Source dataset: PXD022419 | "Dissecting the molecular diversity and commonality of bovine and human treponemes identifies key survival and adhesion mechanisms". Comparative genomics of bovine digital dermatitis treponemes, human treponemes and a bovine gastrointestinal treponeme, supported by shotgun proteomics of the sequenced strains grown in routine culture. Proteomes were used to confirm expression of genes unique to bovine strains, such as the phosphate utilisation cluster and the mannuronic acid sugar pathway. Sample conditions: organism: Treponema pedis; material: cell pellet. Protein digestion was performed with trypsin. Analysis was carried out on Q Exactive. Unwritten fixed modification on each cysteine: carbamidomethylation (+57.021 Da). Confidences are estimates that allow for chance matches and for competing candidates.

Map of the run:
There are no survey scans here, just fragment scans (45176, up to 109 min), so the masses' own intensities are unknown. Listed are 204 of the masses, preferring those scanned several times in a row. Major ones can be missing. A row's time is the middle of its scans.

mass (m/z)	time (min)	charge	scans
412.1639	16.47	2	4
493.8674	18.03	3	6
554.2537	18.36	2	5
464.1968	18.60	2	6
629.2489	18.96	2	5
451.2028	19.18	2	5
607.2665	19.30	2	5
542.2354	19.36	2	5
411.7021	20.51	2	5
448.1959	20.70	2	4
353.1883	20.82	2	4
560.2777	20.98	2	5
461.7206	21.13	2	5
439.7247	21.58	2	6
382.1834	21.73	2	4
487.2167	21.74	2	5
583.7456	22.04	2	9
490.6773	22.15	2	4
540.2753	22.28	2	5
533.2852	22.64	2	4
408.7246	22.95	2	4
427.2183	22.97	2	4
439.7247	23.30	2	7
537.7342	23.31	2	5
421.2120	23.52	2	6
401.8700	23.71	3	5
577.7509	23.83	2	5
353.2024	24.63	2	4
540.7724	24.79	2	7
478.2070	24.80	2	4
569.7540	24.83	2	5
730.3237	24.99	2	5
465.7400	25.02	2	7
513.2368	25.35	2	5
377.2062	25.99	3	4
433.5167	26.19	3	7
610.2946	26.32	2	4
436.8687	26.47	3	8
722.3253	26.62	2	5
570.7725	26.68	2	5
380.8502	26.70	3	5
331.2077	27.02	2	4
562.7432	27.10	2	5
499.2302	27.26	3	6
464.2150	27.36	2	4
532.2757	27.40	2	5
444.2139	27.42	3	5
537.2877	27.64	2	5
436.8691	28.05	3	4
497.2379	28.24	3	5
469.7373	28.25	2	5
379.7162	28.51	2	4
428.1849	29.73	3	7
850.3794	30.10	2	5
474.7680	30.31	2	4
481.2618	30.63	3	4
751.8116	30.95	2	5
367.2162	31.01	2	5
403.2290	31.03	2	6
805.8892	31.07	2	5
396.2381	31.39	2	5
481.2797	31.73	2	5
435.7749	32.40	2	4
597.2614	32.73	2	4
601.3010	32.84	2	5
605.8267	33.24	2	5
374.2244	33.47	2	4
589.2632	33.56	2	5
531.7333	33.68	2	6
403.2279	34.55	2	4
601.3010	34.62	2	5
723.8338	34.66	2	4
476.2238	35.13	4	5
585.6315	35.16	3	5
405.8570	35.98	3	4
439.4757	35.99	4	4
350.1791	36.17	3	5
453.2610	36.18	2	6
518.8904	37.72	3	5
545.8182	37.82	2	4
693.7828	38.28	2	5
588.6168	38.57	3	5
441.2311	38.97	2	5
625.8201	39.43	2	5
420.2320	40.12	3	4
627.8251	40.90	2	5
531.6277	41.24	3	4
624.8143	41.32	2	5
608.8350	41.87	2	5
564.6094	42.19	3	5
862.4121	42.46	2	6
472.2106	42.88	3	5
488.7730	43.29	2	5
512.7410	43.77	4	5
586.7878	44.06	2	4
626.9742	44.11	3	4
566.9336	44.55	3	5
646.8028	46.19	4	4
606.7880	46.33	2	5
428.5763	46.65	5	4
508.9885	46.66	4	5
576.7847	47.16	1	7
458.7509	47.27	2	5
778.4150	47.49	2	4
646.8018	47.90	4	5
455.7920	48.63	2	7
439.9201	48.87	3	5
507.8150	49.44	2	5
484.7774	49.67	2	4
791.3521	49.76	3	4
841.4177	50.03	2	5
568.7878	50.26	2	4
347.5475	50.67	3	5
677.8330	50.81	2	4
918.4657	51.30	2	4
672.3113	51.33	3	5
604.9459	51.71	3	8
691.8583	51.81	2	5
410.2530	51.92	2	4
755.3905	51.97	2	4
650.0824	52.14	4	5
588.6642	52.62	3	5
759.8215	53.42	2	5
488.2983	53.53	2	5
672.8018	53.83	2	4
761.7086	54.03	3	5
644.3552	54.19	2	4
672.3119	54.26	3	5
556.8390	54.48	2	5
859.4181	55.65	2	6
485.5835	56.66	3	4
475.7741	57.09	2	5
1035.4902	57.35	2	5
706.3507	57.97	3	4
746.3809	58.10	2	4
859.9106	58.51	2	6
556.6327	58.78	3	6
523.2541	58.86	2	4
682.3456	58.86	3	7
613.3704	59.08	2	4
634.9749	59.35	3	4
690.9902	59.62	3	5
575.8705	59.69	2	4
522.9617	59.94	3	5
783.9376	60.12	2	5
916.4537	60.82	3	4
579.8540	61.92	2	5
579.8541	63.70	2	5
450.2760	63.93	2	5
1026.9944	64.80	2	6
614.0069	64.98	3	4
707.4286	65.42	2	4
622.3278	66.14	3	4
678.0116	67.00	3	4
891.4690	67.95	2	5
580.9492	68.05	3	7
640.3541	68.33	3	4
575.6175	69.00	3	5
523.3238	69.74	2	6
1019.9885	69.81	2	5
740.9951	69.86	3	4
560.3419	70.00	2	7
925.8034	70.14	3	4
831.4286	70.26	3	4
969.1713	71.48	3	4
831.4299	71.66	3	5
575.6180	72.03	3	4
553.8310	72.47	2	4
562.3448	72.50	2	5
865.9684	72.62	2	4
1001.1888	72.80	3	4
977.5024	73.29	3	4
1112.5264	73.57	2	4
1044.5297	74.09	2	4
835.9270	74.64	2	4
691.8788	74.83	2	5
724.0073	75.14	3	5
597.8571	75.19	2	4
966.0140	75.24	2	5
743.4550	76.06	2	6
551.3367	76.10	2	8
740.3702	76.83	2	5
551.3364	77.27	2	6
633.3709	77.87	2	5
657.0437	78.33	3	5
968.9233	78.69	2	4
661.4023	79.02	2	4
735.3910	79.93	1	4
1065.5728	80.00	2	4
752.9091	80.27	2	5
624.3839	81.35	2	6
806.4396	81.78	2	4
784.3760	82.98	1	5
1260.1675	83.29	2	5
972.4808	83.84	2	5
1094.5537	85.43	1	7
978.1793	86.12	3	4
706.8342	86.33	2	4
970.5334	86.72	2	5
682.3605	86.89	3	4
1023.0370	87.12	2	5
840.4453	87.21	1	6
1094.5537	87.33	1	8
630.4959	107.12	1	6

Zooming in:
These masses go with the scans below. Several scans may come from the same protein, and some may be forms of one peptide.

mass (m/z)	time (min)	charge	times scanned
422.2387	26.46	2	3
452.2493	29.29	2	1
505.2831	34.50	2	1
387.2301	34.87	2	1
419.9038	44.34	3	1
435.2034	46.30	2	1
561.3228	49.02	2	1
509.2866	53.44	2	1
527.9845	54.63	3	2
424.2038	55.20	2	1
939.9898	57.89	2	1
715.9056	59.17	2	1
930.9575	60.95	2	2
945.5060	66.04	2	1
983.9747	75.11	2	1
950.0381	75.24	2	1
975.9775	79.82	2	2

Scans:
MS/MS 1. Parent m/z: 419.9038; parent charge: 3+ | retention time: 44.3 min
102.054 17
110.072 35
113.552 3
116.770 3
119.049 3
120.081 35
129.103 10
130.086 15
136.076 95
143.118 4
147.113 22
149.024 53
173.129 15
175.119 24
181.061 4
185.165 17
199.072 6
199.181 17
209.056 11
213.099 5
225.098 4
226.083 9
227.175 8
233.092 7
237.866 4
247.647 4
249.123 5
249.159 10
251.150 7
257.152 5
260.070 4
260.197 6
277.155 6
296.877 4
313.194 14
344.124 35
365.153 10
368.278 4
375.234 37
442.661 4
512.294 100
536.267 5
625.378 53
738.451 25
Peak identities:
102.054: a1
110.072: immonium H
136.076: immonium Y
175.119: y1
199.181: LI-CO internal
225.098: HS internal
226.083: b2-H2O
227.175: LI internal
247.647: y4-H2O(2+)
249.159: YL-CO internal
251.150: LH internal
277.155: YL internal
313.194: y5(2+)
375.234: y3
512.294: y4
625.378: y5
Proposed peptides:
1. ENYLILHSLR	good
Protein: Metal dependent phosphohydrolase (TPE_0328, S6A7X1, Treponema pedis)

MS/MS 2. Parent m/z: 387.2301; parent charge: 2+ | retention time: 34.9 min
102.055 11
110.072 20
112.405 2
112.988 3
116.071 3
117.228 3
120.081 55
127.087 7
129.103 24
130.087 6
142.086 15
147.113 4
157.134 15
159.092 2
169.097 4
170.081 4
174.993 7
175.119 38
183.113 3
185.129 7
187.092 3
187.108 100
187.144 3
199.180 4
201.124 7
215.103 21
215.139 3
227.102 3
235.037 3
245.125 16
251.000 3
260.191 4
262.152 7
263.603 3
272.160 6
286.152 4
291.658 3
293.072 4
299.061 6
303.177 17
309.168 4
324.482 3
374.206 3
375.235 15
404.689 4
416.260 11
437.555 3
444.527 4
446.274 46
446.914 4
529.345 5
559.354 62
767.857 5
Peak identities:
157.134: LA-CO internal
175.119: y1
183.113: IS-H2O internal
185.129: LA internal
187.108: a2
201.124: IS internal
215.103: b2
245.125: y2-NH3
262.152: y2
272.160: AIS internal
375.235: y3
446.274: y4
559.354: y5
Proposed peptides:
1. DVLAISR	firm
Protein: Metal dependent phosphohydrolase (TPE_0328, S6A7X1, Treponema pedis)

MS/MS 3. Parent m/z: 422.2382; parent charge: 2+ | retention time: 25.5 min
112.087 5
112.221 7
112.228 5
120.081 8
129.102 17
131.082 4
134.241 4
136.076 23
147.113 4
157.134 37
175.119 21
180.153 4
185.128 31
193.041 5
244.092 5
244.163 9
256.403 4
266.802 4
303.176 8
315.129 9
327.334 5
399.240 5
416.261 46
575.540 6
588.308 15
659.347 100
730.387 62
Peak identities:
112.087: immonium R-NH3
157.134: a2
175.119: y1
185.128: b2
244.092: AGD internal
303.176: y3
315.129: AAGD internal
416.261: y4
588.308: y6
659.347: y7
730.387: y8
Proposed peptides:
1. IAAGDIAGR	firm
Protein: RNB-like protein (TPE_1949, S6A0Y4, Treponema pedis)

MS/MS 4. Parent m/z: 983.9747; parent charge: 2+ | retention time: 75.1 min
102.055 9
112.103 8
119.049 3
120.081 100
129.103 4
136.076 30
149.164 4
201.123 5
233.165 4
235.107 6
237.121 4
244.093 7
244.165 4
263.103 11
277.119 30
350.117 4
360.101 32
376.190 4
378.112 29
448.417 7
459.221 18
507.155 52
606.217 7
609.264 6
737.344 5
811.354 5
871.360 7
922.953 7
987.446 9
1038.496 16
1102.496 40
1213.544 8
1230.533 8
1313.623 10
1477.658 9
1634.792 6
Peak identities:
120.081: immonium F
235.107: a2
263.103: b2
376.190: b3
459.221: b4-H2O
737.344: y13-NH3(2+)
987.446: y9-H2O
1038.496: y10-CH4SO
1102.496: y10
1213.544: y11-NH3
1230.533: y11
1313.623: y12-CH4SO
Proposed peptides:
1. DFITLFQPGFGTSM(ox)SFR	good
Protein: Uncharacterized protein (TPE_1098, S6A8C6, Treponema pedis)

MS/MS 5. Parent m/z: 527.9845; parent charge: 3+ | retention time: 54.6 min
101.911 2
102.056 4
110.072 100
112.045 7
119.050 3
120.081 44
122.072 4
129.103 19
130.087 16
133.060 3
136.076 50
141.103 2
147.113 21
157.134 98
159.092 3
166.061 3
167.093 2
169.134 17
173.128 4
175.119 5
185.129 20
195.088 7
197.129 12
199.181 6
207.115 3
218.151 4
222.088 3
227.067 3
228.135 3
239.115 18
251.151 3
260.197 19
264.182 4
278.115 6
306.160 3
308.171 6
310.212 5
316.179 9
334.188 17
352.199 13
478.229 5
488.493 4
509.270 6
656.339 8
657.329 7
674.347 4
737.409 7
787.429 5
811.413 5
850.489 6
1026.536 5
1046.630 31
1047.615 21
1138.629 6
Peak identities:
110.072: immonium H
129.103: y1-H2O
130.087: y1-NH3
136.076: immonium Y
147.113: y1
157.134: a2
169.134: PV-CO internal
185.129: b2
197.129: PV internal
228.135: NI internal
239.115: TH internal
260.197: y2
278.115: YN internal
310.212: PVL internal
334.188: HPV internal
352.199: LTH internal
478.229: LSYN internal
674.347: PVLSYN internal
737.409: y6
1046.630: y9
Proposed peptides:
1. ALLTHPVLSYNILK	good
Protein: Metal dependent phosphohydrolase (TPE_0328, S6A7X1, Treponema pedis)

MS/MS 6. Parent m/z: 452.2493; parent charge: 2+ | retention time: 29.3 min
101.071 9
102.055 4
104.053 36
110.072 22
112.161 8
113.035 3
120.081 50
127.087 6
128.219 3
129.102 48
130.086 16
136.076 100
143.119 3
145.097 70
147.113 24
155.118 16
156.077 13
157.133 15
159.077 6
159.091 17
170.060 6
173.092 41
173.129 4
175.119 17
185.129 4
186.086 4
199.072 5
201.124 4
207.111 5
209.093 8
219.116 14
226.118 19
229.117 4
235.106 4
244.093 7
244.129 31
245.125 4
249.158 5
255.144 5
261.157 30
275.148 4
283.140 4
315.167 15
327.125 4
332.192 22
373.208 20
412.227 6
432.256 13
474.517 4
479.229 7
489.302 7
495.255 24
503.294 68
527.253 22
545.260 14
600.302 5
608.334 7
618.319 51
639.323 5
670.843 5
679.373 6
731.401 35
Peak identities:
145.097: a2
173.092: b2
175.119: y1
244.093: DAG internal
245.125: y2-NH3
432.256: y4
503.294: y5
600.302: y6-H2O
618.319: y6
731.401: y7
Proposed peptides:
1. TALDAGLSR	firm
Protein: 3-dehydroquinate synthase (TPE_0491, S5ZK80, Treponema pedis)

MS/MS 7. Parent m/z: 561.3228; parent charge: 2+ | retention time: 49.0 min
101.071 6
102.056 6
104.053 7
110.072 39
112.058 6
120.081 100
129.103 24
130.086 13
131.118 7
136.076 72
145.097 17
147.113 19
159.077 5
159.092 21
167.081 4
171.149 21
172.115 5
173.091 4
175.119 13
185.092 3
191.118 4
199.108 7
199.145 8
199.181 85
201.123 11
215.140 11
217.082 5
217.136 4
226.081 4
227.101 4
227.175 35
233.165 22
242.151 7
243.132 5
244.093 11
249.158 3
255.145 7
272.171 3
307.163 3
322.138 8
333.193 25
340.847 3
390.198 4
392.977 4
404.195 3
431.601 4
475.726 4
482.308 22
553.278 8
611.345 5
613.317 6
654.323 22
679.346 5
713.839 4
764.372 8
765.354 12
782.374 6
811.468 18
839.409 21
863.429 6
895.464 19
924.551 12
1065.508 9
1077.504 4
Peak identities:
101.071: immonium Q
129.103: y1-H2O
130.086: y1-NH3
136.076: immonium Y
147.113: y1
159.092: immonium W
199.181: a2
227.175: b2
322.138: TGY internal
333.193: y2
553.278: y4
654.323: y5
764.372: y6-H2O
765.354: y6-NH3
782.374: y6
895.464: y7
Proposed peptides:
1. LLIQTGYWK	firm
Protein: RNB-like protein (TPE_1949, S6A0Y4, Treponema pedis)

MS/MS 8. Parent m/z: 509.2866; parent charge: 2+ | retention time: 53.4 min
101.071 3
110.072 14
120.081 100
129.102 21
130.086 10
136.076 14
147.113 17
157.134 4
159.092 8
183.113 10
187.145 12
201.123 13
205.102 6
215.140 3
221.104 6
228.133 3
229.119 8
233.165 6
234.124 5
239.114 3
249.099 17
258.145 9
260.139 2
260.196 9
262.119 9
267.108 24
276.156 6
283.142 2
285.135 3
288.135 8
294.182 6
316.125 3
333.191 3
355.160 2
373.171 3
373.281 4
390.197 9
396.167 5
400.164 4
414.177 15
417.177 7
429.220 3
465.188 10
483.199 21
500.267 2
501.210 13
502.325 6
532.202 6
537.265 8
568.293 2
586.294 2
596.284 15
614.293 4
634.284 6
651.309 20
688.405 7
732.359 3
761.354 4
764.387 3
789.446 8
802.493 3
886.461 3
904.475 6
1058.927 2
Peak identities:
129.102: y1-H2O
130.086: y1-NH3
147.113: y1
159.092: immonium W
201.123: a2
229.119: b2
260.196: y2
373.281: y3
502.325: y4
688.405: y5
789.446: y6
886.461: y7-H2O
904.475: y7
Proposed peptides:
1. LDTWELLK	firm
Protein: Segregation and condensation protein A (scpA, S6A2C7, Treponema pedis)
Apparently also in the isolation window: EHFSIFINFNEK/3 at m/z 508.92, with b2 267.108, y2 276.156, y3 390.197, b3 414.177, b4 501.210, y4 537.265, b5 614.293, y5 651.309

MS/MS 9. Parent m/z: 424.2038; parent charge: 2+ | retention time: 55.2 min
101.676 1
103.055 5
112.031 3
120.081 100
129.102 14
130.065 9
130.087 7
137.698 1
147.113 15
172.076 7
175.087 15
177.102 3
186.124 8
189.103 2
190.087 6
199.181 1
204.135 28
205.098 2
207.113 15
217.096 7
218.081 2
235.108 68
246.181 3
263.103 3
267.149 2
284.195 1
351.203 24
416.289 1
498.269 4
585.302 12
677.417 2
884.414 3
Peak identities:
120.081: immonium F
129.102: y1-H2O
130.087: y1-NH3
147.113: y1
177.102: FG-CO internal
186.124: y2-H2O
204.135: y2
205.098: FG internal
235.108: a2
263.103: b2
351.203: y3
498.269: y4
585.302: y5
Proposed peptides:
1. DFSFFGK	firm
Protein: Metal dependent phosphohydrolase (TPE_0328, S6A7X1, Treponema pedis)

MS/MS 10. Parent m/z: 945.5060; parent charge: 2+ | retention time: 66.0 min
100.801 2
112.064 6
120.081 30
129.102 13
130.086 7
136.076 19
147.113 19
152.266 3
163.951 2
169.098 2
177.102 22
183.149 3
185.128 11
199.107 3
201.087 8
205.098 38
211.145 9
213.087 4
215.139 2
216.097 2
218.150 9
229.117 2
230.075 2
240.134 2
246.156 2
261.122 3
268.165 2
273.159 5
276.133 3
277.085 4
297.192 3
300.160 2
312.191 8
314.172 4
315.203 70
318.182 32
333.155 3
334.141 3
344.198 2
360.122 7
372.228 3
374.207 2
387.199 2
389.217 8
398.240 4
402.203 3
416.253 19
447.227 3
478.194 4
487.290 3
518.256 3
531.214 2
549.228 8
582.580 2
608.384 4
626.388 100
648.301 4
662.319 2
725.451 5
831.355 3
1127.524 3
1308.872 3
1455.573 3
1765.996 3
Peak identities:
120.081: immonium F
129.102: y1-H2O
130.086: y1-NH3
147.113: y1
169.098: PA internal
177.102: a2
183.149: PL-CO internal
185.128: LA internal
199.107: TP internal
201.087: AE internal
205.098: b2
211.145: PL internal
215.139: LT internal
216.097: TN internal
218.150: y2
229.117: EV internal
268.165: AVP internal
297.192: y3-H2O
312.191: PLT internal
314.172: LAE internal
315.203: y3
318.182: b3
333.155: NFA internal
389.217: b4
398.240: y4-H2O
416.253: y4
478.194: DTNF internal
518.256: b5
608.384: y6-H2O
626.388: y6
725.451: y7
Proposed peptides:
1. GFLAEVDTNFAVPLTPAK	firm
Protein: Uncharacterized protein (TPE_1098, S6A8C6, Treponema pedis)

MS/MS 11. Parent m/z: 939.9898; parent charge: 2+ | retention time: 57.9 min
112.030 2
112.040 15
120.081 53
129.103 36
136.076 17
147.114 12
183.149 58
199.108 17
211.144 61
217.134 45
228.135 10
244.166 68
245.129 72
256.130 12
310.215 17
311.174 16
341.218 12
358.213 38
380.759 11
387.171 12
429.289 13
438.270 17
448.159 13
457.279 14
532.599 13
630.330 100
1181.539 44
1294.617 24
Peak identities:
120.081: immonium F
129.103: y1-H2O
136.076: immonium Y
147.114: y1
183.149: PI-CO internal
199.108: TP internal
211.144: PI internal
217.134: a2
228.135: VQ internal
244.166: y2
245.129: b2
256.130: PTG internal
310.215: PIV internal
341.218: IVQ internal
358.213: b3
387.171: PTGM internal
429.289: a4
438.270: PIVQ internal
457.279: b4
630.330: y6
1181.539: y11
1294.617: y12
Proposed peptides:
1. FPIVQIYGETTPTGMPK	firm
Protein: Metal dependent phosphohydrolase (TPE_0328, S6A7X1, Treponema pedis)

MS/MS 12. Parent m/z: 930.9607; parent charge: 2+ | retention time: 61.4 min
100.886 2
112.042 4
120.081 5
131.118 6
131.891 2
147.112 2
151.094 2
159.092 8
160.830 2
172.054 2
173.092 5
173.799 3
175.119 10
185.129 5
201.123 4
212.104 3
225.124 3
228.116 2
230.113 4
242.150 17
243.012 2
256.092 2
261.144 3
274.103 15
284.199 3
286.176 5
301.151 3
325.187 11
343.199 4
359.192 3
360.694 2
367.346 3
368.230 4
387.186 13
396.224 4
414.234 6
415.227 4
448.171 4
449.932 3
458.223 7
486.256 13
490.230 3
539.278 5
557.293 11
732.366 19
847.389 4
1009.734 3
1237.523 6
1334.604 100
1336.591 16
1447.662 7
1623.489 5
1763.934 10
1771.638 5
Peak identities:
120.081: immonium F
159.092: immonium W
173.092: TA internal
175.119: y1
185.129: AL internal
212.104: QT-H2O internal
225.124: b2-NH3
230.113: QT internal
242.150: b2
286.176: TAL internal
301.151: QTA internal
325.187: b3-H2O
343.199: b3
396.224: b4-H2O
414.234: b4
732.366: y5
847.389: y6
1334.604: y10
Proposed peptides:
1. IQTALPFNEDELWER	firm
Protein: Segregation and condensation protein A (scpA, S6A2C7, Treponema pedis)

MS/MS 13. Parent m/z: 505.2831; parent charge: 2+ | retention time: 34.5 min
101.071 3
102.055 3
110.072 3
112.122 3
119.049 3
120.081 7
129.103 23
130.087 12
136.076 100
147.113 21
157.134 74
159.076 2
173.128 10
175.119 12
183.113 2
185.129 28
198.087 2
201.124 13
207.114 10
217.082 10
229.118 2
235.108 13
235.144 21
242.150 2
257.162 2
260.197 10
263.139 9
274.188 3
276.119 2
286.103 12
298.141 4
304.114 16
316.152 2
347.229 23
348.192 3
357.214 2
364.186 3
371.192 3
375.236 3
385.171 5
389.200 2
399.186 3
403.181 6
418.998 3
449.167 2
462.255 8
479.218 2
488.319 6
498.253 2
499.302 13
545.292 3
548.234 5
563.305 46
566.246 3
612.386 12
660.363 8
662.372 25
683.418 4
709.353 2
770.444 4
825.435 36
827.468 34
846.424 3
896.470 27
Peak identities:
129.103: y1-H2O
130.087: y1-NH3
136.076: immonium Y
147.113: y1
157.134: a2
173.128: VT-CO internal
183.113: VT-H2O internal
185.129: b2
201.124: VT internal
207.114: AY-CO internal
217.082: TD internal
235.108: AY internal
235.144: YV-CO internal
260.197: y2
263.139: YV internal
286.103: TDS-H2O internal
298.141: VTD-H2O internal
304.114: TDS internal
316.152: VTD internal
347.229: y3
348.192: b3
364.186: YVT internal
403.181: VTDS internal
462.255: y4
545.292: y5-H2O
563.305: y5
662.372: y6
825.435: y7
896.470: y8
Proposed peptides:
1. IAYVTDSIK	firm
Protein: Uncharacterized protein (TPE_1098, S6A8C6, Treponema pedis)

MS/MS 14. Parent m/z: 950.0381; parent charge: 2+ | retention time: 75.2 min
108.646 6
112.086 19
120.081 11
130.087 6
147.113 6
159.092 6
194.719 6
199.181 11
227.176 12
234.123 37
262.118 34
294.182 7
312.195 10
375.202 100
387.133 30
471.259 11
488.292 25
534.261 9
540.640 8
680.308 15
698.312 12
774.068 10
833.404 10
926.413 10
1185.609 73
Peak identities:
120.081: immonium F
130.087: y1-NH3
147.113: y1
199.181: LL-CO internal
227.176: LL internal
234.123: a2
262.118: b2
375.202: b3
387.133: PEC internal
471.259: b4-NH3
698.312: PECPLT internal
1185.609: y10
Proposed peptides:
1. NFLLLIPECPLTVEIK	good
Protein: Metal dependent phosphohydrolase (TPE_0328, S6A7X1, Treponema pedis)

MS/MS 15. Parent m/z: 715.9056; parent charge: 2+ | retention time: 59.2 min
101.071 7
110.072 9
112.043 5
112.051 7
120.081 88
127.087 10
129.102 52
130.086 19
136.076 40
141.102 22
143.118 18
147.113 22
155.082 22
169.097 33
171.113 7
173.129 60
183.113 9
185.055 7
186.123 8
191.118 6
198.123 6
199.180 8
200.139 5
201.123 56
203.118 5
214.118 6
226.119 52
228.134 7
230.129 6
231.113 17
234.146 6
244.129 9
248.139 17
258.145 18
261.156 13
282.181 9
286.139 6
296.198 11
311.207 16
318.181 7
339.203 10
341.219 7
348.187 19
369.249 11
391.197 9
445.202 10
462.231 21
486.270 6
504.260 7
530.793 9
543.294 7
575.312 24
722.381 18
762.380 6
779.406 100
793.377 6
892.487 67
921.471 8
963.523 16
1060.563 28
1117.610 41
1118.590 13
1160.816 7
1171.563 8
Peak identities:
120.081: immonium F
127.087: GP-CO internal
129.102: y1-H2O
130.086: y1-NH3
141.102: PA-CO internal
143.118: IG-CO internal
147.113: y1
155.082: GP internal
169.097: PA internal
171.113: IG internal
173.129: a2
183.113: b2-H2O
200.139: LN-CO internal
201.123: b2
226.119: GPA internal
228.134: LN internal
244.129: y2-NH3
258.145: SIG internal
261.156: y2
282.181: PAL internal
296.198: b3-H2O
318.181: LGF internal
339.203: IGPA internal
348.187: y3
445.202: y4-NH3
462.231: y4
486.270: PALGF internal
530.793: y10(2+)
575.312: y5
722.381: y6
762.380: y7-NH3
779.406: y7
892.487: y8
963.523: y9
1060.563: y10
1117.610: y11
Proposed peptides:
1. ISIGPALGFLNSNK	firm
Protein: Uncharacterized protein (TPE_1098, S6A8C6, Treponema pedis)

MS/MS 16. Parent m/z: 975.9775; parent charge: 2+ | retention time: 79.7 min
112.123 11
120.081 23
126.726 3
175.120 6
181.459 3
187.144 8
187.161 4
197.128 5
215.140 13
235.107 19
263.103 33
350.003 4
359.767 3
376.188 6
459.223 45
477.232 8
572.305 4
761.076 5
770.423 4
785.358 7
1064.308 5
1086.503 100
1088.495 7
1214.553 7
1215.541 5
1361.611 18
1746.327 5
Against scan 4, this peptide measures about 15.99 Da lighter. Recurring here: that scan's b2 and b3. Shifted by that mass: scan 4's y10 to 1086.503, y11 to 1214.553.
Peak identities:
120.081: immonium F
175.120: y1
187.144: IT-CO internal
197.128: IT-H2O internal
215.140: IT internal
235.107: a2
263.103: b2
376.188: b3
459.223: b4-H2O
477.232: b4
572.305: b5-H2O
785.358: y7
1086.503: y10
1214.553: y11
1361.611: y12
Proposed peptides:
1. DFITLFQPGFGTSMSFR	firm
Protein: Uncharacterized protein (TPE_1098, S6A8C6, Treponema pedis)

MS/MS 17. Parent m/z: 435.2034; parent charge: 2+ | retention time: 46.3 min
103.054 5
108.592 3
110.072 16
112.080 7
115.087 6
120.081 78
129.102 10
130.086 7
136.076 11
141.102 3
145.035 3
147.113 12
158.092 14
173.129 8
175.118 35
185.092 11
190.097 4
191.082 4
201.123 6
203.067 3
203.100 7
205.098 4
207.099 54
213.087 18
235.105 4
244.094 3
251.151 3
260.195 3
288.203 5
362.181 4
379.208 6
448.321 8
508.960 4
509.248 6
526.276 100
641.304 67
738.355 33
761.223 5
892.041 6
Peak identities:
120.081: immonium F
158.092: y1-NH3
175.118: y1
185.092: PD-CO internal
205.098: FG internal
213.087: PD internal
362.181: y3-NH3
379.208: y3
509.248: y4-NH3
526.276: y4
641.304: y5
738.355: y6
Proposed peptides:
1. MPDFGFR	firm
Protein: Uncharacterized protein (TPE_1098, S6A8C6, Treponema pedis)

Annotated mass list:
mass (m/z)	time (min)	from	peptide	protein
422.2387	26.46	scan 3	IAAGDIAGR	RNB-like protein (S6A0Y4)
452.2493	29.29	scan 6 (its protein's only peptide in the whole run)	TALDAGLSR	3-dehydroquinate synthase (S5ZK80) (rests on one peptide)
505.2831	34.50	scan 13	IAYVTDSIK	Uncharacterized protein (S6A8C6)
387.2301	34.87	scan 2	DVLAISR	Metal dependent phosphohydrolase (S6A7X1)
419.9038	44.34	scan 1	ENYLILHSLR	Metal dependent phosphohydrolase (S6A7X1)
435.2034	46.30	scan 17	MPDFGFR	Uncharacterized protein (S6A8C6)
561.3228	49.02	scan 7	LLIQTGYWK	RNB-like protein (S6A0Y4)
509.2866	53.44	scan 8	LDTWELLK	scpA
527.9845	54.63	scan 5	ALLTHPVLSYNILK	Metal dependent phosphohydrolase (S6A7X1)
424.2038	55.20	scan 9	DFSFFGK	Metal dependent phosphohydrolase (S6A7X1)
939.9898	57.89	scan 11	FPIVQIYGETTPTGMPK	Metal dependent phosphohydrolase (S6A7X1)
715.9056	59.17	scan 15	ISIGPALGFLNSNK	Uncharacterized protein (S6A8C6)
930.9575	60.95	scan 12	IQTALPFNEDELWER	scpA
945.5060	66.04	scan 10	GFLAEVDTNFAVPLTPAK	Uncharacterized protein (S6A8C6)
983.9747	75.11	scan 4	DFITLFQPGFGTSM(ox)SFR	Uncharacterized protein (S6A8C6)
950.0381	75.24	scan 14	NFLLLIPECPLTVEIK	Metal dependent phosphohydrolase (S6A7X1)
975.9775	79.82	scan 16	DFITLFQPGFGTSMSFR	Uncharacterized protein (S6A8C6)

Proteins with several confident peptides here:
- Scans 1, 2, 5, 9, 11 and 14: 6 peptides of Metal dependent phosphohydrolase (TPE_0328, S6A7X1, Treponema pedis). These scans cover residues 11-17, 24-39, 74-80, 158-167, 221-234 and 351-367 of its 400 residues.
- Scans 3 and 7: 2 peptides of RNB-like protein (TPE_1949, S6A0Y4, Treponema pedis). These scans cover residues 201-209 and 529-537 of its 619 residues.
- Scans 4, 10, 13, 15, 16 and 17: 5 peptides of Uncharacterized protein (TPE_1098, S6A8C6, Treponema pedis). These scans cover residues 45-51, 82-104, 108-124 and 128-145 of its 286 residues.
- Scans 8 and 12: 2 peptides of Segregation and condensation protein A (scpA, S6A2C7, Treponema pedis). These scans cover residues 135-157 of its 252 residues.